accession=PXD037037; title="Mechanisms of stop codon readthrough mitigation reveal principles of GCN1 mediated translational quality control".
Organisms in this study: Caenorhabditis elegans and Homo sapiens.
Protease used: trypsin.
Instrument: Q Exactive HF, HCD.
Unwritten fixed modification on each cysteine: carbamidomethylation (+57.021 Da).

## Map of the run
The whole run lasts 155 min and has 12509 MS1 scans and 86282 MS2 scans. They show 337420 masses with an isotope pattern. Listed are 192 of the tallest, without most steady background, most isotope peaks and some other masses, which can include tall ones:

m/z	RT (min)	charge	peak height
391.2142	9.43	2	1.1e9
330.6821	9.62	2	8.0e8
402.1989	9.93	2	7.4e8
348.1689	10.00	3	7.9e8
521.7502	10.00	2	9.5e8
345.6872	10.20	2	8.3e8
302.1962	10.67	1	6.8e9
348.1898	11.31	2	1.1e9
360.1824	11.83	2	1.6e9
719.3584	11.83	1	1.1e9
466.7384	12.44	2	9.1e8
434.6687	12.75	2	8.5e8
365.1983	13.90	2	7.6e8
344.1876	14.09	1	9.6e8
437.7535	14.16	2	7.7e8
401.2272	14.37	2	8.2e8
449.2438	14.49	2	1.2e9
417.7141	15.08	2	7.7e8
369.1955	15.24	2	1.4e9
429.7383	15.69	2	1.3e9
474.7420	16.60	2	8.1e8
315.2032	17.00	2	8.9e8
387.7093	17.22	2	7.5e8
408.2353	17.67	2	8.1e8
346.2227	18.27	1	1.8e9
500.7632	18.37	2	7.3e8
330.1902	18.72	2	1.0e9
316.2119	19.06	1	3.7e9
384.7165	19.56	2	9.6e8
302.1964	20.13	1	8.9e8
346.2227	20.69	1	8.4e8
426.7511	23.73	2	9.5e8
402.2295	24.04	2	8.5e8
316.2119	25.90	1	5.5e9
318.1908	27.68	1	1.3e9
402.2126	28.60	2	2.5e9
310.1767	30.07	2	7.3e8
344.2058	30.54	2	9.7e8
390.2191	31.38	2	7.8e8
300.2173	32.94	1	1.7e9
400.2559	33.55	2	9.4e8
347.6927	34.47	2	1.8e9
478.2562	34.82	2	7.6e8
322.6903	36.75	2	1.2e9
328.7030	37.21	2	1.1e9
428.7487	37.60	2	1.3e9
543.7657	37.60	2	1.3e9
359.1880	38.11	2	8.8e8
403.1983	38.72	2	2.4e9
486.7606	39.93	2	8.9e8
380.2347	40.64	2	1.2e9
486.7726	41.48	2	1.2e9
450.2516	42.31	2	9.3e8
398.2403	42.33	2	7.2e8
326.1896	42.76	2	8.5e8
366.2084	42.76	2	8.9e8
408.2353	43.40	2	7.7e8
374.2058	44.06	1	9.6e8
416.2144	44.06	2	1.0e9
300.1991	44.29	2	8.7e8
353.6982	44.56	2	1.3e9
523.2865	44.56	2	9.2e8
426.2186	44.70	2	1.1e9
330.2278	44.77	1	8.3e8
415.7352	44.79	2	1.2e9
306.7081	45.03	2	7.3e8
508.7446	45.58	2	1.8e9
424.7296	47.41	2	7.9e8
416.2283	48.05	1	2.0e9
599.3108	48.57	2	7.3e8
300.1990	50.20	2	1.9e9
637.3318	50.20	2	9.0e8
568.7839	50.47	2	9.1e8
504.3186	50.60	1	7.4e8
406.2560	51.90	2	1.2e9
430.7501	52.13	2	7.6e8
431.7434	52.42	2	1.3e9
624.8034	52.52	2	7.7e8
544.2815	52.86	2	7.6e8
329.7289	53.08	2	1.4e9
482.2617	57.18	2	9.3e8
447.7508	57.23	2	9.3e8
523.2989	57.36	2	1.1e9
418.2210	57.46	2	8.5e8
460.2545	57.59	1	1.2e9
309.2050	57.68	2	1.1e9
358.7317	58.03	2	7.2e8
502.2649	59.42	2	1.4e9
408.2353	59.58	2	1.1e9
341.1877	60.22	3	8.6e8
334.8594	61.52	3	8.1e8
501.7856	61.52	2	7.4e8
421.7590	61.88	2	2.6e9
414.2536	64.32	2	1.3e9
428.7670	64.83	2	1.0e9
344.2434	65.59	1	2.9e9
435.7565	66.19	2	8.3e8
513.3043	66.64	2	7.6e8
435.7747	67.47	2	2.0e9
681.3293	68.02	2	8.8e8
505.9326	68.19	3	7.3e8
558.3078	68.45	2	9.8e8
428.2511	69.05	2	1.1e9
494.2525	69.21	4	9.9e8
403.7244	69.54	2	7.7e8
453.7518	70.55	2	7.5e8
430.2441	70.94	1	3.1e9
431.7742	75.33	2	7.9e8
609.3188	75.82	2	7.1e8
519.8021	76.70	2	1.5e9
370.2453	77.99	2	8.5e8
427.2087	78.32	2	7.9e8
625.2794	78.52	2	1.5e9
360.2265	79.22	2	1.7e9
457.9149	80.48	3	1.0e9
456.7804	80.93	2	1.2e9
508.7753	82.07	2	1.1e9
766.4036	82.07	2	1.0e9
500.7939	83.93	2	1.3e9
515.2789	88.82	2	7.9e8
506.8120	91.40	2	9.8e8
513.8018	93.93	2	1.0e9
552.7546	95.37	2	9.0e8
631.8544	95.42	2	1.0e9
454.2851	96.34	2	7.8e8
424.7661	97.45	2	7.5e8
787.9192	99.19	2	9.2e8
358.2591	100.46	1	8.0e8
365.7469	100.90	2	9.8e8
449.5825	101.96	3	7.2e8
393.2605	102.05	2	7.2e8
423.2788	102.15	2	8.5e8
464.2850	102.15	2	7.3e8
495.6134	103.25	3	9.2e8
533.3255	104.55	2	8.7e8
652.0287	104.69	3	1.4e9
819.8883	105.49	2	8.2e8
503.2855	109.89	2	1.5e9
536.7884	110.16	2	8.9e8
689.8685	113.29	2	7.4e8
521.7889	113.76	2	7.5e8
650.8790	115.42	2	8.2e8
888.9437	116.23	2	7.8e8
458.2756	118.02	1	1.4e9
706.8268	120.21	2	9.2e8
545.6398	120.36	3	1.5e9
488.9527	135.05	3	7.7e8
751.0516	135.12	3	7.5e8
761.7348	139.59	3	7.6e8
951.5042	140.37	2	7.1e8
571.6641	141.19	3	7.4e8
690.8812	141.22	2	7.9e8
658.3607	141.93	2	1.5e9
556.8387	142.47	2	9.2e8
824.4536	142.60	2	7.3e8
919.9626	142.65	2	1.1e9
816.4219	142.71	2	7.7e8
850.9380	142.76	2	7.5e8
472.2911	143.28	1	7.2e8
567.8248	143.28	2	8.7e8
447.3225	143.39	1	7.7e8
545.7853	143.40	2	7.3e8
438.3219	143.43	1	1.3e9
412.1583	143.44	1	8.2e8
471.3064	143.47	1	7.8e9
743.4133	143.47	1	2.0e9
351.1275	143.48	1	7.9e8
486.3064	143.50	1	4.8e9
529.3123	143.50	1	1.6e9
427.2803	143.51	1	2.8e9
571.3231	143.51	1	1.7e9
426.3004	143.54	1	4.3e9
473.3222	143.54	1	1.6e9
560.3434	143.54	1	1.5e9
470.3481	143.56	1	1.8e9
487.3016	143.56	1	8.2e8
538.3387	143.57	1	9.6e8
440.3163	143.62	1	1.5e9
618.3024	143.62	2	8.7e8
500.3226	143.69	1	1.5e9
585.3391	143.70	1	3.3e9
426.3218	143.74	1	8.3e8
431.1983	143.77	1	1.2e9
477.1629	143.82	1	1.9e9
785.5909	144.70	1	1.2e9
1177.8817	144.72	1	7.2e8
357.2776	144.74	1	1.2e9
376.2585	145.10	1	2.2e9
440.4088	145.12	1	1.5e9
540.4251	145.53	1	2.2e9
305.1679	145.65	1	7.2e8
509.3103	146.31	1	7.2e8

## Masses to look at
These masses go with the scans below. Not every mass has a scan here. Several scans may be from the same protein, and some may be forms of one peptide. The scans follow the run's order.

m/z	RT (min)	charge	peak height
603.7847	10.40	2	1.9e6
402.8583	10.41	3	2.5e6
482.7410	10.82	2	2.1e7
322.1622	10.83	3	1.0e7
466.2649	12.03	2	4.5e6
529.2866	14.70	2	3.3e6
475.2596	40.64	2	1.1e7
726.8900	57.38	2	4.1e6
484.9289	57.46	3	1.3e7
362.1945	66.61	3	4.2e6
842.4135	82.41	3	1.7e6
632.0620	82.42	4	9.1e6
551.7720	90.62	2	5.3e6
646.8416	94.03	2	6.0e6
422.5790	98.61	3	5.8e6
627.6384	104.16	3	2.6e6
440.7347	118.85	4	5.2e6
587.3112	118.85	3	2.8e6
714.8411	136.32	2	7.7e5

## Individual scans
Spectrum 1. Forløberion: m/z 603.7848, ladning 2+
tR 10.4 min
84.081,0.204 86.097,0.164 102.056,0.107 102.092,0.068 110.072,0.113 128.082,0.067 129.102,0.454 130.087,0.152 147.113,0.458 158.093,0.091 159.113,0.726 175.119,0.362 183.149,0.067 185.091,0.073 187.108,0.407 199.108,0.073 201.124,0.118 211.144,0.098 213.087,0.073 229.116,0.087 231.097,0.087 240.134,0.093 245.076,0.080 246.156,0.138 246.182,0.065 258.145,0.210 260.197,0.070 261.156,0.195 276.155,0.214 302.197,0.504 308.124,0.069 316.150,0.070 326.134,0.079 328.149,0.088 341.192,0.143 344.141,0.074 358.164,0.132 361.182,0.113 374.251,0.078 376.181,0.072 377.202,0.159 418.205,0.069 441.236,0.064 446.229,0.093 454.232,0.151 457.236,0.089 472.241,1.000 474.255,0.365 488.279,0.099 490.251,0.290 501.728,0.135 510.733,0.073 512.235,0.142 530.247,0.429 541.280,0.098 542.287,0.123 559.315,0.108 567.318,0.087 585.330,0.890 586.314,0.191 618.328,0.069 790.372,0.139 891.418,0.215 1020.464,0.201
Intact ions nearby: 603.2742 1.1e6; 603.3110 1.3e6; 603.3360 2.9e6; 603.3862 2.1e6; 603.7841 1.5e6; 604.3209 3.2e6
Peptide candidates:
* SVETGDEDRAK (very high, 99%)
From: Protein HGH1 homolog (CELE_Y54H5A.2, Q9BL64)
Fragment ions:
84.081,0.204[immonium K-NH3] 86.097,0.164[none] 102.056,0.107[immonium E] 102.092,0.068[none] 110.072,0.113[none] 128.082,0.067[none] 129.102,0.454[y1-H2O] 130.087,0.152[y1-NH3] 147.113,0.458[y1] 158.093,0.091[none] 159.113,0.726[a2] 175.119,0.362[none] 183.149,0.067[none] 185.091,0.073[none] 187.108,0.407[b2] 199.108,0.073[none] 201.124,0.118[y2-NH3] 211.144,0.098[none] 213.087,0.073[none] 229.116,0.087[none] 231.097,0.087[none] 240.134,0.093[none] 245.076,0.080[none] 246.156,0.138[none] 246.182,0.065[none] 258.145,0.210[none] 260.197,0.070[none] 261.156,0.195[none] 276.155,0.214[none] 302.197,0.504[none] 308.124,0.069[none] 316.150,0.070[b3] 326.134,0.079[none] 328.149,0.088[none] 341.192,0.143[none] 344.141,0.074[none] 358.164,0.132[none] 361.182,0.113[none] 374.251,0.078[y3] 376.181,0.072[none] 377.202,0.159[none] 418.205,0.069[none] 441.236,0.064[none] 446.229,0.093[none] 454.232,0.151[none] 457.236,0.089[none] 472.241,1.000[none] 474.255,0.365[none] 488.279,0.099[none] 490.251,0.290[none] 501.728,0.135[y9-H2O++] 510.733,0.073[y9++] 512.235,0.142[none] 530.247,0.429[none] 541.280,0.098[none] 542.287,0.123[none] 559.315,0.108[none] 567.318,0.087[none] 585.330,0.890[none] 586.314,0.191[none] 618.328,0.069[none] 790.372,0.139[y7] 891.418,0.215[y8] 1020.464,0.201[y9]

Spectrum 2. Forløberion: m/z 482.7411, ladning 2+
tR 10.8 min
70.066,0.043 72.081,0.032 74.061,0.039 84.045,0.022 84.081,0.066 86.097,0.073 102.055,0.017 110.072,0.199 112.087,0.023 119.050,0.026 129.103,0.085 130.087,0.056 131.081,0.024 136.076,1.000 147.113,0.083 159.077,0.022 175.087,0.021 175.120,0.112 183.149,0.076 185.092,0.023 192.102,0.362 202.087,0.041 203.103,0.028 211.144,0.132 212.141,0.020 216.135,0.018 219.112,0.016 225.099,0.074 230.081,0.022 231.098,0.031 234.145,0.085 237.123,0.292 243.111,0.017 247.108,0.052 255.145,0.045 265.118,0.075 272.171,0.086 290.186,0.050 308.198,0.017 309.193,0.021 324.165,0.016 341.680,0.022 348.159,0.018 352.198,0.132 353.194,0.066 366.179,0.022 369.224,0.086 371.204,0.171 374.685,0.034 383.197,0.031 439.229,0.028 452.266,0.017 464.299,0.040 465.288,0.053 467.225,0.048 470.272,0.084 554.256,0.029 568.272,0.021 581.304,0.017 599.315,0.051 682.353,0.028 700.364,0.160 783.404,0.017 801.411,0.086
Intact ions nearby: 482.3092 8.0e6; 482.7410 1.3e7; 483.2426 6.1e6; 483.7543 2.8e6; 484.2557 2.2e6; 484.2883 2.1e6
Peptide candidates:
* YTTEVHSK (very high, 99%)
From: Alpha-mannosidase (aman-1, Q20829)
Fragment ions:
70.066,0.043[none] 72.081,0.032[immonium V] 74.061,0.039[immonium T] 84.045,0.022[immonium E-H2O] 84.081,0.066[immonium K-NH3] 86.097,0.073[none] 102.055,0.017[immonium E] 110.072,0.199[immonium H] 112.087,0.023[none] 119.050,0.026[none] 129.103,0.085[y1-H2O] 130.087,0.056[y1-NH3] 131.081,0.024[none] 136.076,1.000[immonium Y] 147.113,0.083[y1] 159.077,0.022[none] 175.087,0.021[none] 175.120,0.112[none] 183.149,0.076[none] 185.092,0.023[int. TT-H2O] 192.102,0.362[none] 202.087,0.041[none] 203.103,0.028[int. TT] 211.144,0.132[none] 212.141,0.020[none] 216.135,0.018[y2-H2O] 219.112,0.016[none] 225.099,0.074[int. HS] 230.081,0.022[none] 231.098,0.031[int. TE] 234.145,0.085[y2] 237.123,0.292[a2] 243.111,0.017[none] 247.108,0.052[b2-H2O] 255.145,0.045[none] 265.118,0.075[b2] 272.171,0.086[none] 290.186,0.050[none] 308.198,0.017[none] 309.193,0.021[none] 324.165,0.016[int. VHS] 341.680,0.022[y6-H2O++] 348.159,0.018[b3-H2O] 352.198,0.132[none] 353.194,0.066[y3-H2O] 366.179,0.022[int. EVH] 369.224,0.086[none] 371.204,0.171[y3] 374.685,0.034[none] 383.197,0.031[none] 439.229,0.028[none] 452.266,0.017[y4-H2O] 464.299,0.040[none] 465.288,0.053[none] 467.225,0.048[int. TEVH] 470.272,0.084[y4] 554.256,0.029[none] 568.272,0.021[none] 581.304,0.017[y5-H2O] 599.315,0.051[y5] 682.353,0.028[y6-H2O] 700.364,0.160[y6] 783.404,0.017[y7-H2O] 801.411,0.086[y7]

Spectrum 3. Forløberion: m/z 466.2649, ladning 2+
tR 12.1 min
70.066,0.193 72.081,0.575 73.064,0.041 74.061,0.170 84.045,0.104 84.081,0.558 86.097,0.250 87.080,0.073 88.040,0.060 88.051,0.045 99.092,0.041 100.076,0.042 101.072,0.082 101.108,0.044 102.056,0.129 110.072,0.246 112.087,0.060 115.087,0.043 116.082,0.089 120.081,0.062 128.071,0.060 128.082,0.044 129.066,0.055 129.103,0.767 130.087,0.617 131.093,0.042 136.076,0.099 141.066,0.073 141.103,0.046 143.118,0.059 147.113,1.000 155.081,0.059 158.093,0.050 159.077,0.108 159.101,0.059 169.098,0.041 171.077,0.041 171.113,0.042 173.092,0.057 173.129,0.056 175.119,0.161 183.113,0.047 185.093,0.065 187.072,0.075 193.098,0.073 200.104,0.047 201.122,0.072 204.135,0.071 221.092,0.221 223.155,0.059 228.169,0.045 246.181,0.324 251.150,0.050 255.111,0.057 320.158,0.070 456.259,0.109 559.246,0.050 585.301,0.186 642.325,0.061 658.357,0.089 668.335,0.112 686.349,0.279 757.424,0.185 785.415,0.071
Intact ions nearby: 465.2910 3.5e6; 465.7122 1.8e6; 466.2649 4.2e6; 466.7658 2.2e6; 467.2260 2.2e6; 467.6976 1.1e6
Peptide candidates:
* RAVEETVK (moderate, 70%)
From: Monoglyceride lipase faah-4 (faah-4, Q9U217), if the peptide is right
Fragment ions:
70.066,0.193[none] 72.081,0.575[immonium V] 73.064,0.041[none] 74.061,0.170[immonium T] 84.045,0.104[immonium E-H2O] 84.081,0.558[immonium K-NH3] 86.097,0.250[none] 87.080,0.073[none] 88.040,0.060[none] 88.051,0.045[none] 99.092,0.041[none] 100.076,0.042[none] 101.072,0.082[none] 101.108,0.044[immonium K] 102.056,0.129[immonium E] 110.072,0.246[none] 112.087,0.060[immonium R-NH3] 115.087,0.043[none] 116.082,0.089[none] 120.081,0.062[none] 128.071,0.060[none] 128.082,0.044[none] 129.066,0.055[none] 129.103,0.767[y1-H2O] 130.087,0.617[y1-NH3] 131.093,0.042[none] 136.076,0.099[none] 141.066,0.073[none] 141.103,0.046[none] 143.118,0.059[none] 147.113,1.000[y1] 155.081,0.059[none] 158.093,0.050[none] 159.077,0.108[none] 159.101,0.059[none] 169.098,0.041[none] 171.077,0.041[none] 171.113,0.042[none] 173.092,0.057[none] 173.129,0.056[none] 175.119,0.161[none] 183.113,0.047[none] 185.093,0.065[none] 187.072,0.075[none] 193.098,0.073[none] 200.104,0.047[none] 201.122,0.072[none] 204.135,0.071[none] 221.092,0.221[none] 223.155,0.059[none] 228.169,0.045[y2-H2O] 246.181,0.324[y2] 251.150,0.050[none] 255.111,0.057[none] 320.158,0.070[none] 456.259,0.109[b4] 559.246,0.050[none] 585.301,0.186[b5] 642.325,0.061[none] 658.357,0.089[a6] 668.335,0.112[b6-H2O] 686.349,0.279[b6] 757.424,0.185[a7] 785.415,0.071[b7]

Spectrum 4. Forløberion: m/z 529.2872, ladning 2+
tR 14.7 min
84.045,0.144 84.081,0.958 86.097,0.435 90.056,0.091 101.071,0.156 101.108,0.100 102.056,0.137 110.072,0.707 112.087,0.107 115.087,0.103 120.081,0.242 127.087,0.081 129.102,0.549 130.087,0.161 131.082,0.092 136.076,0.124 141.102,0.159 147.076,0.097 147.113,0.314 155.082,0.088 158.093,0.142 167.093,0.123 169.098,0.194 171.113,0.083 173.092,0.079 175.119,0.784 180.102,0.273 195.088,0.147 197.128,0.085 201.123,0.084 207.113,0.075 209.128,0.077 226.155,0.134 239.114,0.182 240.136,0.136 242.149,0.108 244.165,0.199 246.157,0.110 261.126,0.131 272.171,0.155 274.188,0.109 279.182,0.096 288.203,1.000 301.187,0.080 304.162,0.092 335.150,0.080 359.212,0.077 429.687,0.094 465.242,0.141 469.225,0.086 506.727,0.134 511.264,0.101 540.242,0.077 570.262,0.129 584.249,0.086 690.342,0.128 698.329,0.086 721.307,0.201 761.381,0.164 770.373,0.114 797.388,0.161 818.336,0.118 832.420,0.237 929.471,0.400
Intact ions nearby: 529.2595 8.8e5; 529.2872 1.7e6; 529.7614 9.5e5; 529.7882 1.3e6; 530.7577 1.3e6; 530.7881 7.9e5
Peptide candidates:
* KPAATGEDIR (very high, 99%)
From: Rieske domain-containing protein (CELE_F20D6.11, Q19655)
Fragment ions:
84.045,0.144[immonium E-H2O] 84.081,0.958[immonium K-NH3] 86.097,0.435[immonium L/I] 90.056,0.091[none] 101.071,0.156[none] 101.108,0.100[a1] 102.056,0.137[immonium E] 110.072,0.707[none] 112.087,0.107[immonium R-NH3] 115.087,0.103[none] 120.081,0.242[none] 127.087,0.081[none] 129.102,0.549[none] 130.087,0.161[none] 131.082,0.092[none] 136.076,0.124[none] 141.102,0.159[none] 147.076,0.097[none] 147.113,0.314[none] 155.082,0.088[none] 158.093,0.142[y1-NH3] 167.093,0.123[none] 169.098,0.194[none] 171.113,0.083[none] 173.092,0.079[none] 175.119,0.784[y1] 180.102,0.273[none] 195.088,0.147[none] 197.128,0.085[none] 201.123,0.084[none] 207.113,0.075[none] 209.128,0.077[b2-NH3] 226.155,0.134[b2] 239.114,0.182[none] 240.136,0.136[int. PAA] 242.149,0.108[none] 244.165,0.199[none] 246.157,0.110[none] 261.126,0.131[none] 272.171,0.155[none] 274.188,0.109[none] 279.182,0.096[b3-H2O] 288.203,1.000[y2] 301.187,0.080[none] 304.162,0.092[none] 335.150,0.080[none] 359.212,0.077[none] 429.687,0.094[none] 465.242,0.141[y9++] 469.225,0.086[none] 506.727,0.134[none] 511.264,0.101[none] 540.242,0.077[none] 570.262,0.129[none] 584.249,0.086[none] 690.342,0.128[y6] 698.329,0.086[none] 721.307,0.201[none] 761.381,0.164[y7] 770.373,0.114[b8] 797.388,0.161[none] 818.336,0.118[none] 832.420,0.237[y8] 929.471,0.400[y9]

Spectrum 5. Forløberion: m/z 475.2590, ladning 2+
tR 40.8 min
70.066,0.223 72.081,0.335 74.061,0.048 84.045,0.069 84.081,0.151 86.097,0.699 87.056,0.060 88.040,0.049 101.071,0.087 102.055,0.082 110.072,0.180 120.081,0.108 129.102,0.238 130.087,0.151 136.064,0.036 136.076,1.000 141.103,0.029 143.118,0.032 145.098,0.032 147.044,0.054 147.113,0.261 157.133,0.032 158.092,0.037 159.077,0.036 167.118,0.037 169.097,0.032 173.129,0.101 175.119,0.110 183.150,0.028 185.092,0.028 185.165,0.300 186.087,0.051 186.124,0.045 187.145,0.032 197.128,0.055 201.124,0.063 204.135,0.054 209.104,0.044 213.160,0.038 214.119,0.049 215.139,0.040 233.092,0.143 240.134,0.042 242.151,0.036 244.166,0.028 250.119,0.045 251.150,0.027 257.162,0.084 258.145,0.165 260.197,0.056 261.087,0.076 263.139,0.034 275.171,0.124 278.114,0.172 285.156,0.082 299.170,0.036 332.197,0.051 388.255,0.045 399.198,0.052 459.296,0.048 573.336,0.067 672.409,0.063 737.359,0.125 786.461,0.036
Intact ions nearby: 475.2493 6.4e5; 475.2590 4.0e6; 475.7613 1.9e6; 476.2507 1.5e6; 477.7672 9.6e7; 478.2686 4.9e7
Peptide candidates:
* YNVNAIQK (very high, 99%)
From: Fatty acid 2-hydroxylase (fath-1, Q9XVS0)
Fragment ions:
70.066,0.223[none] 72.081,0.335[immonium V] 74.061,0.048[none] 84.045,0.069[immonium Q-NH3] 84.081,0.151[immonium K-NH3] 86.097,0.699[immonium L/I] 87.056,0.060[immonium N] 88.040,0.049[none] 101.071,0.087[immonium Q] 102.055,0.082[none] 110.072,0.180[none] 120.081,0.108[none] 129.102,0.238[y1-H2O] 130.087,0.151[y1-NH3] 136.064,0.036[none] 136.076,1.000[immonium Y] 141.103,0.029[none] 143.118,0.032[none] 145.098,0.032[none] 147.044,0.054[none] 147.113,0.261[y1] 157.133,0.032[none] 158.092,0.037[int. NA-CO] 159.077,0.036[none] 167.118,0.037[none] 169.097,0.032[none] 173.129,0.101[none] 175.119,0.110[none] 183.150,0.028[none] 185.092,0.028[none] 185.165,0.300[none] 186.087,0.051[int. NA] 186.124,0.045[int. NV-CO] 187.145,0.032[none] 197.128,0.055[none] 201.124,0.063[none] 204.135,0.054[none] 209.104,0.044[none] 213.160,0.038[none] 214.119,0.049[int. NV] 215.139,0.040[none] 233.092,0.143[none] 240.134,0.042[none] 242.151,0.036[int. IQ] 244.166,0.028[none] 250.119,0.045[a2] 251.150,0.027[none] 257.162,0.084[y2-H2O] 258.145,0.165[y2-NH3] 260.197,0.056[none] 261.087,0.076[b2-NH3] 263.139,0.034[none] 275.171,0.124[y2] 278.114,0.172[b2] 285.156,0.082[int. VNA] 299.170,0.036[int. NAI] 332.197,0.051[none] 388.255,0.045[y3] 399.198,0.052[int. NVNA] 459.296,0.048[y4] 573.336,0.067[y5] 672.409,0.063[y6] 737.359,0.125[none] 786.461,0.036[none]

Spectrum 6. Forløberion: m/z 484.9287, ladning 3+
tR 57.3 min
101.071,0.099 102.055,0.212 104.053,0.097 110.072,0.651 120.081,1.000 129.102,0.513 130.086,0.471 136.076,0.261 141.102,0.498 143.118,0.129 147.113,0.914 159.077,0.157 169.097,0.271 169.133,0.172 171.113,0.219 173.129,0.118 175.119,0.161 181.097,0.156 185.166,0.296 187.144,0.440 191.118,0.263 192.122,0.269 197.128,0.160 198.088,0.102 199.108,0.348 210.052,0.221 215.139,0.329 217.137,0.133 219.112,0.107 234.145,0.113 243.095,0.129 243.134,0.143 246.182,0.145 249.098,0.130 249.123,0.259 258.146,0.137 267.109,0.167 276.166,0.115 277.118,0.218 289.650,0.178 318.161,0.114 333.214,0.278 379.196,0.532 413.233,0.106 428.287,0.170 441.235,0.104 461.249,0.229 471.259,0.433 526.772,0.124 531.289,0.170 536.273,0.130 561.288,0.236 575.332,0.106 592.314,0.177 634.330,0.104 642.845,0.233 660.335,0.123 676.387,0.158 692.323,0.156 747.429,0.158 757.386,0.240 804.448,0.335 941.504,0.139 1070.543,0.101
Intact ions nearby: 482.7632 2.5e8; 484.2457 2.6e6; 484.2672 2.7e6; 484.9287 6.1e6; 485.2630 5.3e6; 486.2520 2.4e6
Peptide candidates:
* APTIEHGATLESVK (very high, 99%)
From: Mab-21 domain-containing protein (C17H12.2, O45086)
Fragment ions:
101.071,0.099[none] 102.055,0.212[immonium E] 104.053,0.097[none] 110.072,0.651[immonium H] 120.081,1.000[none] 129.102,0.513[y1-H2O] 130.086,0.471[y1-NH3] 136.076,0.261[none] 141.102,0.498[a2] 143.118,0.129[none] 147.113,0.914[y1] 159.077,0.157[none] 169.097,0.271[b2] 169.133,0.172[none] 171.113,0.219[none] 173.129,0.118[none] 175.119,0.161[none] 181.097,0.156[none] 185.166,0.296[none] 187.144,0.440[none] 191.118,0.263[none] 192.122,0.269[none] 197.128,0.160[none] 198.088,0.102[none] 199.108,0.348[none] 210.052,0.221[none] 215.139,0.329[none] 217.137,0.133[none] 219.112,0.107[none] 234.145,0.113[none] 243.095,0.129[none] 243.134,0.143[none] 246.182,0.145[y2] 249.098,0.130[none] 249.123,0.259[none] 258.146,0.137[none] 267.109,0.167[none] 276.166,0.115[none] 277.118,0.218[none] 289.650,0.178[none] 318.161,0.114[none] 333.214,0.278[y3] 379.196,0.532[none] 413.233,0.106[none] 428.287,0.170[none] 441.235,0.104[int. PTIE] 461.249,0.229[y13+++] 471.259,0.433[y9++] 526.772,0.124[y10-H2O++] 531.289,0.170[none] 536.273,0.130[none] 561.288,0.236[none] 575.332,0.106[y5] 592.314,0.177[y11++] 634.330,0.104[y12-NH3++] 642.845,0.233[y12++] 660.335,0.123[none] 676.387,0.158[y6] 692.323,0.156[none] 747.429,0.158[y7] 757.386,0.240[none] 804.448,0.335[y8] 941.504,0.139[y9] 1070.543,0.101[y10]

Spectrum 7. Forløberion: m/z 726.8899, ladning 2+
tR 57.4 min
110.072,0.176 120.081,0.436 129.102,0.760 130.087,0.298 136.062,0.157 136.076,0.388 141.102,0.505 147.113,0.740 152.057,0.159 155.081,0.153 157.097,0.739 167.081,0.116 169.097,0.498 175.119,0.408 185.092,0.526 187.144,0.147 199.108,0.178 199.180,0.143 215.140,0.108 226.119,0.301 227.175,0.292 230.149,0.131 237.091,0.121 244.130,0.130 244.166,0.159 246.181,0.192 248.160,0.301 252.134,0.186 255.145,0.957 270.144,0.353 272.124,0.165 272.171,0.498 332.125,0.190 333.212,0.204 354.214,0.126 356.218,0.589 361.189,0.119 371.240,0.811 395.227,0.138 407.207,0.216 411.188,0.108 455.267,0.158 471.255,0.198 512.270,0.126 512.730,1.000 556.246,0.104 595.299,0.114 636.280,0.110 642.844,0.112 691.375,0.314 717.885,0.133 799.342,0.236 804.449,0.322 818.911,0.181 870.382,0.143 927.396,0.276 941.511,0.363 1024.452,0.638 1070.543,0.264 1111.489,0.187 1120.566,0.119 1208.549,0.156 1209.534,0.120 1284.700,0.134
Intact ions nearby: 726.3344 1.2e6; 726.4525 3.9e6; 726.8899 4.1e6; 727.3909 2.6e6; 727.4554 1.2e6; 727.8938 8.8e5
The same neutral mass as scan 6, at another charge and at about the same time. Shared peaks include that scan's y1, y2, y3, y8, y9, y9++, y10 and y12++.
Peptide candidates:
* APTIEHGATLESVK (very high, 99%)
From: Mab-21 domain-containing protein (C17H12.2, O45086)
Fragment ions:
110.072,0.176[immonium H] 120.081,0.436[none] 129.102,0.760[y1-H2O] 130.087,0.298[y1-NH3] 136.062,0.157[none] 136.076,0.388[none] 141.102,0.505[a2] 147.113,0.740[y1] 152.057,0.159[none] 155.081,0.153[none] 157.097,0.739[none] 167.081,0.116[none] 169.097,0.498[b2] 175.119,0.408[none] 185.092,0.526[none] 187.144,0.147[none] 199.108,0.178[none] 199.180,0.143[none] 215.140,0.108[none] 226.119,0.301[none] 227.175,0.292[none] 230.149,0.131[none] 237.091,0.121[none] 244.130,0.130[none] 244.166,0.159[none] 246.181,0.192[y2] 248.160,0.301[none] 252.134,0.186[b3-H2O] 255.145,0.957[none] 270.144,0.353[b3] 272.124,0.165[none] 272.171,0.498[none] 332.125,0.190[none] 333.212,0.204[y3] 354.214,0.126[none] 356.218,0.589[none] 361.189,0.119[none] 371.240,0.811[none] 395.227,0.138[none] 407.207,0.216[none] 411.188,0.108[none] 455.267,0.158[none] 471.255,0.198[y9++] 512.270,0.126[b5] 512.730,1.000[none] 556.246,0.104[none] 595.299,0.114[b12-H2O++] 636.280,0.110[none] 642.844,0.112[y12++] 691.375,0.314[y13++] 717.885,0.133[prec-H2O++] 799.342,0.236[none] 804.449,0.322[y8] 818.911,0.181[none] 870.382,0.143[none] 927.396,0.276[none] 941.511,0.363[y9] 1024.452,0.638[none] 1070.543,0.264[y10] 1111.489,0.187[none] 1120.566,0.119[b11] 1208.549,0.156[none] 1209.534,0.120[none] 1284.700,0.134[none]

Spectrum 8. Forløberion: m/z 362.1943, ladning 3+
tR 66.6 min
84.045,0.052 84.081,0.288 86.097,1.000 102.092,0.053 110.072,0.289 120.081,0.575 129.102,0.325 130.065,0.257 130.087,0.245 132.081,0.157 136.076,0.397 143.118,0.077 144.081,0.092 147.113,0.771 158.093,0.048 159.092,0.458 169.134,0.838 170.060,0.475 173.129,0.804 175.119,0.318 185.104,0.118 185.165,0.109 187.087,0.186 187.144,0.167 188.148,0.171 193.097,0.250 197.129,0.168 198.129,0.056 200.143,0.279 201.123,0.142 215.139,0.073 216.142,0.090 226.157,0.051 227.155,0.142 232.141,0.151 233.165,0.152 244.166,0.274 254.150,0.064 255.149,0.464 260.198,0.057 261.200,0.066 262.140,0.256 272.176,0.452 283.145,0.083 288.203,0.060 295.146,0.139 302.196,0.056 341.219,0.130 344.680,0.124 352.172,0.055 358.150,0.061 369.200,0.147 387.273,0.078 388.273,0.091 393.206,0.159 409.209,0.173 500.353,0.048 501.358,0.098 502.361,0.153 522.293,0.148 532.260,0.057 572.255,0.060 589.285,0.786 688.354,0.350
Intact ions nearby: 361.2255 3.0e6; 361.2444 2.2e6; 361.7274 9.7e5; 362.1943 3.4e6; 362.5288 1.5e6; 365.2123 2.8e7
Peptide candidates:
* WLPVGYHGR (very high, 99%)
From: Fumarylacetoacetase (fah-1, Q94272)
Fragment ions:
84.045,0.052[none] 84.081,0.288[none] 86.097,1.000[immonium L/I] 102.092,0.053[none] 110.072,0.289[immonium H] 120.081,0.575[none] 129.102,0.325[none] 130.065,0.257[none] 130.087,0.245[none] 132.081,0.157[none] 136.076,0.397[immonium Y] 143.118,0.077[none] 144.081,0.092[none] 147.113,0.771[none] 158.093,0.048[y1-NH3] 159.092,0.458[immonium W] 169.134,0.838[none] 170.060,0.475[none] 173.129,0.804[none] 175.119,0.318[y1] 185.104,0.118[y3++] 185.165,0.109[none] 187.087,0.186[none] 187.144,0.167[none] 188.148,0.171[none] 193.097,0.250[none] 197.129,0.168[none] 198.129,0.056[none] 200.143,0.279[none] 201.123,0.142[none] 215.139,0.073[none] 216.142,0.090[none] 226.157,0.051[none] 227.155,0.142[none] 232.141,0.151[y2] 233.165,0.152[none] 244.166,0.274[none] 254.150,0.064[int. PVG] 255.149,0.464[none] 260.198,0.057[none] 261.200,0.066[none] 262.140,0.256[none] 272.176,0.452[a2] 283.145,0.083[none] 288.203,0.060[none] 295.146,0.139[y5++] 302.196,0.056[none] 341.219,0.130[none] 344.680,0.124[y6++] 352.172,0.055[y3-NH3] 358.150,0.061[int. GYH] 369.200,0.147[y3] 387.273,0.078[none] 388.273,0.091[none] 393.206,0.159[y7++] 409.209,0.173[none] 500.353,0.048[none] 501.358,0.098[none] 502.361,0.153[none] 522.293,0.148[none] 532.260,0.057[y4] 572.255,0.060[y5-NH3] 589.285,0.786[y5] 688.354,0.350[y6]

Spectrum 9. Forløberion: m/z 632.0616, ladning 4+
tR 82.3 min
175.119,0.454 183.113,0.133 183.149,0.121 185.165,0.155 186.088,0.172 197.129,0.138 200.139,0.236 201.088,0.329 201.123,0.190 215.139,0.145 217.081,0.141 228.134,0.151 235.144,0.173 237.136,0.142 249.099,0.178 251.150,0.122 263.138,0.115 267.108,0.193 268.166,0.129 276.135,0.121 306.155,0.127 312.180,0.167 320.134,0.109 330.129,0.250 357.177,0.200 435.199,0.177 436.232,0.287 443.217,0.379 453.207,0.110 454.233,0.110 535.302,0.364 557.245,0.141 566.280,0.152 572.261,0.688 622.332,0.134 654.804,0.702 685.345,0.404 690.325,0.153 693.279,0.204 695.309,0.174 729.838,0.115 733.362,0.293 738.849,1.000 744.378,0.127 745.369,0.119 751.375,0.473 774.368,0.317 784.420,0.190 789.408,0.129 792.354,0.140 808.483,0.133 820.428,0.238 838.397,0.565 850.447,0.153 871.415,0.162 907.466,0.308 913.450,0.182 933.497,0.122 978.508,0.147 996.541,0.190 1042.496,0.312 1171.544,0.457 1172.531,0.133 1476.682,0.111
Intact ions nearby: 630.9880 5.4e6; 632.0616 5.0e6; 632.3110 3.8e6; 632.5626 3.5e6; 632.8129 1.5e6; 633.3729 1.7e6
Peptide candidates:
* NAIHVSEVGAAPAHEEEVIEMHR (very high, 99%)
From: Mab-21 domain-containing protein (C17H12.2, O45086)
Fragment ions:
175.119,0.454[y1] 183.113,0.133[none] 183.149,0.121[none] 185.165,0.155[none] 186.088,0.172[b2] 197.129,0.138[none] 200.139,0.236[none] 201.088,0.329[none] 201.123,0.190[none] 215.139,0.145[none] 217.081,0.141[int. SE] 228.134,0.151[int. VGA] 235.144,0.173[none] 237.136,0.142[int. HV] 249.099,0.178[int. HE-H2O] 251.150,0.122[int. IH] 263.138,0.115[none] 267.108,0.193[int. HE] 268.166,0.129[none] 276.135,0.121[none] 306.155,0.127[int. PAH] 312.180,0.167[y2] 320.134,0.109[none] 330.129,0.250[none] 357.177,0.200[int. EVGA] 435.199,0.177[int. PAHE] 436.232,0.287[b4] 443.217,0.379[y3] 453.207,0.110[int. HVSE] 454.233,0.110[b9++] 535.302,0.364[b5] 557.245,0.141[none] 566.280,0.152[none] 572.261,0.688[y4] 622.332,0.134[b6] 654.804,0.702[y10++] 685.345,0.404[y5] 690.325,0.153[y11++] 693.279,0.204[none] 695.309,0.174[none] 729.838,0.115[y12-H2O++] 733.362,0.293[b7-H2O] 738.849,1.000[y12++] 744.378,0.127[none] 745.369,0.119[none] 751.375,0.473[b7] 774.368,0.317[y13++] 784.420,0.190[y6] 789.408,0.129[none] 792.354,0.140[none] 808.483,0.133[none] 820.428,0.238[none] 838.397,0.565[y15++] 850.447,0.153[b8] 871.415,0.162[b17++] 907.466,0.308[b9] 913.450,0.182[y7] 933.497,0.122[none] 978.508,0.147[b10] 996.541,0.190[none] 1042.496,0.312[y8] 1171.544,0.457[y9] 1172.531,0.133[none] 1476.682,0.111[y12]

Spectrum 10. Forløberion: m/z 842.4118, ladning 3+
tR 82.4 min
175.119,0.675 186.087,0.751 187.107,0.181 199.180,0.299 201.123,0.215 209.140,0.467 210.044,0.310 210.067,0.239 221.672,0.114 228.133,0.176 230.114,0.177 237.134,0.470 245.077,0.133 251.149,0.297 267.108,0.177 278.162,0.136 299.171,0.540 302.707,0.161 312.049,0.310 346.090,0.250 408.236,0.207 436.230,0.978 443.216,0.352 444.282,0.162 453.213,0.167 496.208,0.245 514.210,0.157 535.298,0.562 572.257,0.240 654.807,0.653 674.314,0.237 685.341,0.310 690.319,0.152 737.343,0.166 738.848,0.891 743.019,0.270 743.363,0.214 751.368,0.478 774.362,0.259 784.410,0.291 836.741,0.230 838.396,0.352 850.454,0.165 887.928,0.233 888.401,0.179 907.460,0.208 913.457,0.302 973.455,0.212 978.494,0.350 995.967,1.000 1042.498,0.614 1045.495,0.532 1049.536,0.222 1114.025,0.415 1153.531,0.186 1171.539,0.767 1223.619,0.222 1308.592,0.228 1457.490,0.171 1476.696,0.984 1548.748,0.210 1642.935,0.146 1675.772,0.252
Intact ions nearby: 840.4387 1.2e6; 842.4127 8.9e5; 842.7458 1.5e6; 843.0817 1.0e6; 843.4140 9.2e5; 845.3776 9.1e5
The same neutral mass as scan 9, in a different charge state and at about the same time. Recurring here: that scan's y8, y9, y10++, y11++, y12, y12++, y13++ and y15++.
Peptide candidates:
* NAIHVSEVGAAPAHEEEVIEMHR (very high, 99%)
From: Mab-21 domain-containing protein (C17H12.2, O45086)
Fragment ions:
175.119,0.675[y1] 186.087,0.751[b2] 187.107,0.181[int. VS] 199.180,0.299[none] 201.123,0.215[none] 209.140,0.467[int. HV-CO] 210.044,0.310[none] 210.067,0.239[none] 221.672,0.114[none] 228.133,0.176[int. VGA] 230.114,0.177[none] 237.134,0.470[int. HV] 245.077,0.133[none] 251.149,0.297[int. IH] 267.108,0.177[int. HE] 278.162,0.136[none] 299.171,0.540[b3] 302.707,0.161[none] 312.049,0.310[none] 346.090,0.250[none] 408.236,0.207[a4] 436.230,0.978[b4] 443.216,0.352[y3] 444.282,0.162[none] 453.213,0.167[none] 496.208,0.245[none] 514.210,0.157[none] 535.298,0.562[b5] 572.257,0.240[y4] 654.807,0.653[y10++] 674.314,0.237[none] 685.341,0.310[y5] 690.319,0.152[y11++] 737.343,0.166[none] 738.848,0.891[y12++] 743.019,0.270[y20+++] 743.363,0.214[none] 751.368,0.478[b7] 774.362,0.259[y13++] 784.410,0.291[y6] 836.741,0.230[prec-NH3+++] 838.396,0.352[y15++] 850.454,0.165[b8] 887.928,0.233[y16++] 888.401,0.179[none] 907.460,0.208[b9] 913.457,0.302[y7] 973.455,0.212[none] 978.494,0.350[b10] 995.967,1.000[y18++] 1042.498,0.614[y8] 1045.495,0.532[y19++] 1049.536,0.222[b11] 1114.025,0.415[y20++] 1153.531,0.186[y9-H2O] 1171.539,0.767[y9] 1223.619,0.222[none] 1308.592,0.228[y10] 1457.490,0.171[none] 1476.696,0.984[y12] 1548.748,0.210[none] 1642.935,0.146[none] 1675.772,0.252[y15]

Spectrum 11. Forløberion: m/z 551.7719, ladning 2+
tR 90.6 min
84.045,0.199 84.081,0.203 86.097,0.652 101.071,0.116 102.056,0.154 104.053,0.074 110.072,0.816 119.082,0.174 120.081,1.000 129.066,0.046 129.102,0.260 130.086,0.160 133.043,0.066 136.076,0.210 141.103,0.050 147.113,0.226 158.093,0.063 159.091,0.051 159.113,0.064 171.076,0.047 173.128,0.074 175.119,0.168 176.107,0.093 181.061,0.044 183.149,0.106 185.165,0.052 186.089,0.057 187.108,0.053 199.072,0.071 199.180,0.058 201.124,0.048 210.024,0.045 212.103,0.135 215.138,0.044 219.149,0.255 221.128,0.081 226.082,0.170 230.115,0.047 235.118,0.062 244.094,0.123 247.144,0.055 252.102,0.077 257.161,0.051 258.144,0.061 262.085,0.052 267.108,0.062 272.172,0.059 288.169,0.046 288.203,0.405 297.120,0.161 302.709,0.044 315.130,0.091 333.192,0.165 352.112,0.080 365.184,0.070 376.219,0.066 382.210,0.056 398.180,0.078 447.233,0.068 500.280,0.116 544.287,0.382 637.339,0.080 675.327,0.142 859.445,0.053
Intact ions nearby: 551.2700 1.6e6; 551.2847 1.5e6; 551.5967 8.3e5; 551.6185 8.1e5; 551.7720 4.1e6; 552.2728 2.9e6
Peptide candidates:
* ENALMPNWK (very high, 99%)
From: Fumarylacetoacetase (fah-1, Q94272)
Fragment ions:
84.045,0.199[immonium E-H2O] 84.081,0.203[immonium K-NH3] 86.097,0.652[immonium L/I] 101.071,0.116[none] 102.056,0.154[a1] 104.053,0.074[immonium M] 110.072,0.816[none] 119.082,0.174[none] 120.081,1.000[none] 129.066,0.046[none] 129.102,0.260[y1-H2O] 130.086,0.160[y1-NH3] 133.043,0.066[none] 136.076,0.210[none] 141.103,0.050[none] 147.113,0.226[y1] 158.093,0.063[none] 159.091,0.051[immonium W] 159.113,0.064[none] 171.076,0.047[none] 173.128,0.074[none] 175.119,0.168[none] 176.107,0.093[none] 181.061,0.044[none] 183.149,0.106[none] 185.165,0.052[none] 186.089,0.057[none] 187.108,0.053[none] 199.072,0.071[none] 199.180,0.058[none] 201.124,0.048[none] 210.024,0.045[none] 212.103,0.135[none] 215.138,0.044[none] 219.149,0.255[none] 221.128,0.081[none] 226.082,0.170[b2-H2O] 230.115,0.047[none] 235.118,0.062[none] 244.094,0.123[b2] 247.144,0.055[none] 252.102,0.077[none] 257.161,0.051[none] 258.144,0.061[none] 262.085,0.052[none] 267.108,0.062[none] 272.172,0.059[none] 288.169,0.046[none] 288.203,0.405[none] 297.120,0.161[b3-H2O] 302.709,0.044[none] 315.130,0.091[b3] 333.192,0.165[y2] 352.112,0.080[none] 365.184,0.070[none] 376.219,0.066[none] 382.210,0.056[none] 398.180,0.078[int. PNW] 447.233,0.068[y3] 500.280,0.116[none] 544.287,0.382[y4] 637.339,0.080[none] 675.327,0.142[y5] 859.445,0.053[y7]

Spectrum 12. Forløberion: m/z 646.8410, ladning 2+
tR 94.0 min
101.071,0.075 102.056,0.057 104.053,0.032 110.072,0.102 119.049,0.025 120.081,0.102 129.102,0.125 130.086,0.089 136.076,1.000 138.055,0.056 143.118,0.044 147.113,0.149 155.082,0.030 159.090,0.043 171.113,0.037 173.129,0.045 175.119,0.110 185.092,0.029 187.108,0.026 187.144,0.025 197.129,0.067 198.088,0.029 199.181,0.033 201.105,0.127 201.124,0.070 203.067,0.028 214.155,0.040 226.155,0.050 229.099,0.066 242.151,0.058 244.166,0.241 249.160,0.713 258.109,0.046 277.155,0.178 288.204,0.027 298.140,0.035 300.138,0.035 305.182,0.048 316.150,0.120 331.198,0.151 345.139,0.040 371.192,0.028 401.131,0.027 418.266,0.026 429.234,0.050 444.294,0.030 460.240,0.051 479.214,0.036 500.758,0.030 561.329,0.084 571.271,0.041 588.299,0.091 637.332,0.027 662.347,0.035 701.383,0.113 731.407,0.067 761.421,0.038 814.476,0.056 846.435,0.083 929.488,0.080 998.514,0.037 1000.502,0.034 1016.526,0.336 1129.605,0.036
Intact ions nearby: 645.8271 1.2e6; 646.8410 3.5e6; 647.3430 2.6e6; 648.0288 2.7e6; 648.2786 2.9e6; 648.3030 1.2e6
Peptide candidates:
* YLSDIIQESPK (very high, 99%)
From: Protein farnesyltransferase/geranylgeranyltransferase type-1 subunit alpha (fnta-1, O44501)
Fragment ions:
101.071,0.075[immonium Q] 102.056,0.057[immonium E] 104.053,0.032[none] 110.072,0.102[none] 119.049,0.025[none] 120.081,0.102[none] 129.102,0.125[y1-H2O] 130.086,0.089[y1-NH3] 136.076,1.000[immonium Y] 138.055,0.056[none] 143.118,0.044[none] 147.113,0.149[y1] 155.082,0.030[none] 159.090,0.043[none] 171.113,0.037[none] 173.129,0.045[int. LS-CO] 175.119,0.110[none] 185.092,0.029[int. SP] 187.108,0.026[none] 187.144,0.025[none] 197.129,0.067[none] 198.088,0.029[none] 199.181,0.033[none] 201.105,0.127[none] 201.124,0.070[int. LS] 203.067,0.028[int. SD] 214.155,0.040[int. IQ-CO] 226.155,0.050[y2-H2O] 229.099,0.066[none] 242.151,0.058[int. IQ] 244.166,0.241[y2] 249.160,0.713[a2] 258.109,0.046[int. QE] 277.155,0.178[b2] 288.204,0.027[none] 298.140,0.035[int. LSD-H2O] 300.138,0.035[none] 305.182,0.048[none] 316.150,0.120[int. LSD] 331.198,0.151[y3] 345.139,0.040[int. QES] 371.192,0.028[int. IQE] 401.131,0.027[none] 418.266,0.026[none] 429.234,0.050[int. LSDI] 444.294,0.030[none] 460.240,0.051[y4] 479.214,0.036[b4] 500.758,0.030[none] 561.329,0.084[none] 571.271,0.041[y5-NH3] 588.299,0.091[y5] 637.332,0.027[none] 662.347,0.035[none] 701.383,0.113[y6] 731.407,0.067[none] 761.421,0.038[none] 814.476,0.056[none] 846.435,0.083[none] 929.488,0.080[y8] 998.514,0.037[y9-H2O] 1000.502,0.034[none] 1016.526,0.336[y9] 1129.605,0.036[y10]

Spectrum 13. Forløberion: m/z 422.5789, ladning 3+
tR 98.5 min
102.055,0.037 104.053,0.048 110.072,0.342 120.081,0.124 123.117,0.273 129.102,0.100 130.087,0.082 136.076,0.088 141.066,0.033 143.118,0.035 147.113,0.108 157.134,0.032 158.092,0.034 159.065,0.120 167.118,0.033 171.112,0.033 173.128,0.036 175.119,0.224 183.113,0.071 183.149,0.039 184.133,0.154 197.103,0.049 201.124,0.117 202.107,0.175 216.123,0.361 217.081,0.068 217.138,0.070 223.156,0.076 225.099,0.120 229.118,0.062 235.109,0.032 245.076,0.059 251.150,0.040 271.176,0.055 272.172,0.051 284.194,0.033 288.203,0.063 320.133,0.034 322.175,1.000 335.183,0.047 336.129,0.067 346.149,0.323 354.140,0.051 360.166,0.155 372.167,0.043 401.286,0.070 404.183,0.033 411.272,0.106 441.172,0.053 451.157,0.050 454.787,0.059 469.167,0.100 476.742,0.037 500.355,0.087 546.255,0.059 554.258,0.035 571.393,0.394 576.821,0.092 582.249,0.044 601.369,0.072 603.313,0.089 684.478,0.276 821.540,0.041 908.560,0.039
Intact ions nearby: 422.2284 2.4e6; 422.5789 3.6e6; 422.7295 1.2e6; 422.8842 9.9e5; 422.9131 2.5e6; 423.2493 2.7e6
Peptide candidates:
* LDESHIAVILR (very high, 99%)
From: Germinal center kinase 1 (gck-1, H2L099)
Fragment ions:
102.055,0.037[immonium E] 104.053,0.048[none] 110.072,0.342[immonium H] 120.081,0.124[none] 123.117,0.273[none] 129.102,0.100[none] 130.087,0.082[none] 136.076,0.088[none] 141.066,0.033[none] 143.118,0.035[none] 147.113,0.108[none] 157.134,0.032[none] 158.092,0.034[y1-NH3] 159.065,0.120[none] 167.118,0.033[none] 171.112,0.033[none] 173.128,0.036[none] 175.119,0.224[y1] 183.113,0.071[none] 183.149,0.039[none] 184.133,0.154[none] 197.103,0.049[none] 201.124,0.117[a2] 202.107,0.175[none] 216.123,0.361[none] 217.081,0.068[none] 217.138,0.070[none] 223.156,0.076[none] 225.099,0.120[none] 229.118,0.062[b2] 235.109,0.032[none] 245.076,0.059[none] 251.150,0.040[none] 271.176,0.055[y2-NH3] 272.172,0.051[none] 284.194,0.033[int. IAV] 288.203,0.063[y2] 320.133,0.034[none] 322.175,1.000[none] 335.183,0.047[none] 336.129,0.067[int. ESH-H2O] 346.149,0.323[none] 354.140,0.051[int. ESH] 360.166,0.155[none] 372.167,0.043[none] 401.286,0.070[y3] 404.183,0.033[none] 411.272,0.106[y7++] 441.172,0.053[none] 451.157,0.050[none] 454.787,0.059[y8++] 469.167,0.100[int. DESH] 476.742,0.037[none] 500.355,0.087[y4] 546.255,0.059[none] 554.258,0.035[a5] 571.393,0.394[y5] 576.821,0.092[y10++] 582.249,0.044[b5] 601.369,0.072[none] 603.313,0.089[none] 684.478,0.276[y6] 821.540,0.041[y7] 908.560,0.039[y8]

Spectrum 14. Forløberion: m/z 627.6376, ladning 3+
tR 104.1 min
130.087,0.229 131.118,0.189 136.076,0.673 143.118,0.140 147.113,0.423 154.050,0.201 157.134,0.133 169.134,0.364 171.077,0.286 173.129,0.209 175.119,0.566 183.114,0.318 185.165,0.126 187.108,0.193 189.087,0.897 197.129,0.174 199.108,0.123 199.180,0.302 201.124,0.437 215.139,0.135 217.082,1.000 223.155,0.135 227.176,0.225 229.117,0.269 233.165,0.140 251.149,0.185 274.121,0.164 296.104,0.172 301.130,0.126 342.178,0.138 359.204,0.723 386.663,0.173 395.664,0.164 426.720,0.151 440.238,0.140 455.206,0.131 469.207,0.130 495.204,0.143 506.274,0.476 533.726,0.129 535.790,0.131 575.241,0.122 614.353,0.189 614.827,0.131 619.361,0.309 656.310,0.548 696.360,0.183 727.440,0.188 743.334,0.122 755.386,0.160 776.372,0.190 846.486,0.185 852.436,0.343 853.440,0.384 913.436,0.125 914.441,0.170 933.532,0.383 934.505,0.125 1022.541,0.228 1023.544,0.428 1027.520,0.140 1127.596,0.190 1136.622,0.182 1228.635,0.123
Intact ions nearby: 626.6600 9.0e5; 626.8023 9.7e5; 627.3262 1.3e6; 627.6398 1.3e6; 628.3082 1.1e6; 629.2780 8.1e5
Peptide candidates:
* SELCYTGHSNLLFPSR (very high, 99%)
From: Mab-21 domain-containing protein (C17H12.2, O45086)
Fragment ions:
130.087,0.229[none] 131.118,0.189[none] 136.076,0.673[immonium Y] 143.118,0.140[none] 147.113,0.423[none] 154.050,0.201[none] 157.134,0.133[none] 169.134,0.364[none] 171.077,0.286[none] 173.129,0.209[none] 175.119,0.566[y1] 183.114,0.318[none] 185.165,0.126[none] 187.108,0.193[none] 189.087,0.897[a2] 197.129,0.174[none] 199.108,0.123[none] 199.180,0.302[none] 201.124,0.437[none] 215.139,0.135[none] 217.082,1.000[b2] 223.155,0.135[none] 227.176,0.225[none] 229.117,0.269[none] 233.165,0.140[none] 251.149,0.185[none] 274.121,0.164[none] 296.104,0.172[none] 301.130,0.126[none] 342.178,0.138[y3-NH3] 359.204,0.723[y3] 386.663,0.173[none] 395.664,0.164[none] 426.720,0.151[none] 440.238,0.140[none] 455.206,0.131[none] 469.207,0.130[none] 495.204,0.143[none] 506.274,0.476[y4] 533.726,0.129[none] 535.790,0.131[y9++] 575.241,0.122[b10++] 614.353,0.189[none] 614.827,0.131[y11++] 619.361,0.309[y5] 656.310,0.548[none] 696.360,0.183[y12++] 727.440,0.188[none] 743.334,0.122[none] 755.386,0.160[none] 776.372,0.190[y13++] 846.486,0.185[y7] 852.436,0.343[none] 853.440,0.384[none] 913.436,0.125[none] 914.441,0.170[none] 933.532,0.383[none] 934.505,0.125[none] 1022.541,0.228[none] 1023.544,0.428[none] 1027.520,0.140[none] 1127.596,0.190[y10] 1136.622,0.182[none] 1228.635,0.123[y11]

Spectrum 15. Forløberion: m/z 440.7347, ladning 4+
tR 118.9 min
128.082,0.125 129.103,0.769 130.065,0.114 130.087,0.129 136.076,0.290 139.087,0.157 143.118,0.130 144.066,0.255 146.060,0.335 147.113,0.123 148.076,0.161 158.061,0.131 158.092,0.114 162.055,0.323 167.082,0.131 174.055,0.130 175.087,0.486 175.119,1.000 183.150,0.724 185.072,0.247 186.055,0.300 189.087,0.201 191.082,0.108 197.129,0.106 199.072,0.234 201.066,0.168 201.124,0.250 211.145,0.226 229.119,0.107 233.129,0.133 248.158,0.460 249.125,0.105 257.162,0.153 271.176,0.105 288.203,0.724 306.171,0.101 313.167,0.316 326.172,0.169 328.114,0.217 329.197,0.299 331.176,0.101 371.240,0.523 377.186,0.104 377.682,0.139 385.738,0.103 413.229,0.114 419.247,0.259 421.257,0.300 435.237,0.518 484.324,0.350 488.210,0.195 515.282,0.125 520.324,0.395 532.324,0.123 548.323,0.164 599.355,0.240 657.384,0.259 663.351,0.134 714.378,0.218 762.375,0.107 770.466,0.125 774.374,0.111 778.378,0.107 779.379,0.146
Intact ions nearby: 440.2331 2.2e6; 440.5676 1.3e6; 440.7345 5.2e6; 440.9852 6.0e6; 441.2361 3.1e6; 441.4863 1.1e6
Peptide candidates:
* DTDRLPYEIHVFVR (very high, 99%)
From: Alpha-mannosidase (aman-1, Q20829)
Fragment ions:
128.082,0.125[none] 129.103,0.769[none] 130.065,0.114[none] 130.087,0.129[none] 136.076,0.290[immonium Y] 139.087,0.157[none] 143.118,0.130[none] 144.066,0.255[none] 146.060,0.335[none] 147.113,0.123[none] 148.076,0.161[none] 158.061,0.131[none] 158.092,0.114[y1-NH3] 162.055,0.323[none] 167.082,0.131[none] 174.055,0.130[none] 175.087,0.486[none] 175.119,1.000[y1] 183.150,0.724[none] 185.072,0.247[none] 186.055,0.300[none] 189.087,0.201[a2] 191.082,0.108[none] 197.129,0.106[none] 199.072,0.234[b2-H2O] 201.066,0.168[none] 201.124,0.250[none] 211.145,0.226[none] 229.119,0.107[none] 233.129,0.133[none] 248.158,0.460[none] 249.125,0.105[none] 257.162,0.153[y2-NH3] 271.176,0.105[none] 288.203,0.724[none] 306.171,0.101[none] 313.167,0.316[none] 326.172,0.169[none] 328.114,0.217[none] 329.197,0.299[y5++] 331.176,0.101[none] 371.240,0.523[none] 377.186,0.104[none] 377.682,0.139[none] 385.738,0.103[y6++] 413.229,0.114[none] 419.247,0.259[none] 421.257,0.300[y3] 435.237,0.518[none] 484.324,0.350[none] 488.210,0.195[b4] 515.282,0.125[y12+++] 520.324,0.395[y4] 532.324,0.123[none] 548.323,0.164[none] 599.355,0.240[none] 657.384,0.259[y5] 663.351,0.134[none] 714.378,0.218[none] 762.375,0.107[none] 770.466,0.125[y6] 774.374,0.111[none] 778.378,0.107[none] 779.379,0.146[none]

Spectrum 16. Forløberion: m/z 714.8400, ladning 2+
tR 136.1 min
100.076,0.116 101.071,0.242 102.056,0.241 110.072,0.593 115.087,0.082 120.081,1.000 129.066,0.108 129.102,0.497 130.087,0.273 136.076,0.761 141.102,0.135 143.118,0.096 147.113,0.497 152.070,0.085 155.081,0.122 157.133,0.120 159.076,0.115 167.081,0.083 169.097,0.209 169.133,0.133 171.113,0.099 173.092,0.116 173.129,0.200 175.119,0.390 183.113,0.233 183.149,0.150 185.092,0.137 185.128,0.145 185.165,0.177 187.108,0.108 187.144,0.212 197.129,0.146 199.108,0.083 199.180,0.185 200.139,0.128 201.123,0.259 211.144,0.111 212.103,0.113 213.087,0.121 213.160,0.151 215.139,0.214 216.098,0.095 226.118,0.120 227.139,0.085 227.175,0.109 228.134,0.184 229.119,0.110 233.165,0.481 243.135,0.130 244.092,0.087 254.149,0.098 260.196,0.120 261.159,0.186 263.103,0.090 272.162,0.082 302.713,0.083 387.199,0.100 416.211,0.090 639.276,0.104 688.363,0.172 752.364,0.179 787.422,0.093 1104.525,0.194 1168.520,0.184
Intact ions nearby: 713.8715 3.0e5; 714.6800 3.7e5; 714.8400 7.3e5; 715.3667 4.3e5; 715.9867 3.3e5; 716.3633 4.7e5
Peptide candidates:
* LFDSDVLESM(ox)TR (high, 90%)
From: Fatty acid 2-hydroxylase (fath-1, Q9XVS0)
Fragment ions:
100.076,0.116[none] 101.071,0.242[none] 102.056,0.241[immonium E] 110.072,0.593[none] 115.087,0.082[none] 120.081,1.000[immonium F] 129.066,0.108[none] 129.102,0.497[none] 130.087,0.273[none] 136.076,0.761[none] 141.102,0.135[none] 143.118,0.096[none] 147.113,0.497[none] 152.070,0.085[none] 155.081,0.122[none] 157.133,0.120[none] 159.076,0.115[none] 167.081,0.083[none] 169.097,0.209[none] 169.133,0.133[none] 171.113,0.099[none] 173.092,0.116[none] 173.129,0.200[none] 175.119,0.390[y1] 183.113,0.233[none] 183.149,0.150[none] 185.092,0.137[none] 185.128,0.145[none] 185.165,0.177[none] 187.108,0.108[none] 187.144,0.212[none] 197.129,0.146[none] 199.108,0.083[none] 199.180,0.185[none] 200.139,0.128[none] 201.123,0.259[none] 211.144,0.111[none] 212.103,0.113[none] 213.087,0.121[none] 213.160,0.151[none] 215.139,0.214[none] 216.098,0.095[none] 226.118,0.120[none] 227.139,0.085[none] 227.175,0.109[none] 228.134,0.184[none] 229.119,0.110[none] 233.165,0.481[a2] 243.135,0.130[none] 244.092,0.087[none] 254.149,0.098[none] 260.196,0.120[none] 261.159,0.186[b2] 263.103,0.090[none] 272.162,0.082[none] 302.713,0.083[none] 387.199,0.100[none] 416.211,0.090[none] 639.276,0.104[y5] 688.363,0.172[y6-CH4SO] 752.364,0.179[y6] 787.422,0.093[none] 1104.525,0.194[y10-CH4SO] 1168.520,0.184[y10]

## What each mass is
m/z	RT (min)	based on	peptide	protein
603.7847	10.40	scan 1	SVETGDEDRAK	Protein HGH1 homolog (Q9BL64)
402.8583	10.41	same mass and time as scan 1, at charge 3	SVETGDEDRAK	Protein HGH1 homolog (Q9BL64)
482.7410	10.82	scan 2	YTTEVHSK	aman-1
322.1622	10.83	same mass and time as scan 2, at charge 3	YTTEVHSK	aman-1
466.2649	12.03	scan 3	RAVEETVK (uncertain)	faah-4, if the peptide is right
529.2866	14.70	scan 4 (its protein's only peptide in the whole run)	KPAATGEDIR	Rieske domain-containing protein (Q19655) (rests on one peptide)
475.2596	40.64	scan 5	YNVNAIQK	fath-1
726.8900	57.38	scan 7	APTIEHGATLESVK	C17H12.2
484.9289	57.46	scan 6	APTIEHGATLESVK	C17H12.2
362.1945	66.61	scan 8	WLPVGYHGR	fah-1
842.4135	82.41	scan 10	NAIHVSEVGAAPAHEEEVIEMHR	C17H12.2
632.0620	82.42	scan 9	NAIHVSEVGAAPAHEEEVIEMHR	C17H12.2
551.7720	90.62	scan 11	ENALMPNWK	fah-1
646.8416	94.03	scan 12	YLSDIIQESPK	fnta-1
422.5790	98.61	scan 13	LDESHIAVILR	gck-1
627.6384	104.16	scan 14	SELCYTGHSNLLFPSR	C17H12.2
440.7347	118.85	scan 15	DTDRLPYEIHVFVR	aman-1
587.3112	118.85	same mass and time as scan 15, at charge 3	DTDRLPYEIHVFVR	aman-1
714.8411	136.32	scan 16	LFDSDVLESM(ox)TR	fath-1

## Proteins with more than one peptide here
- Scans 2 and 15: 2 peptides of Alpha-mannosidase (aman-1, Q20829). These scans cover residues 528-541 and 700-707 of its 955 residues.
- Scans 5 and 16: 2 peptides of Fatty acid 2-hydroxylase (fath-1, Q9XVS0). These scans cover residues 72-79 and 115-126 of its 316 residues.
- Scans 6, 7, 9, 10 and 14: 3 peptides of Mab-21 domain-containing protein (C17H12.2, O45086). These scans cover residues 319-332, 341-356 and 511-533 of its 588 residues.
- Scans 8 and 11: 2 peptides of Fumarylacetoacetase (fah-1, Q94272). These scans cover residues 146-163 of its 418 residues.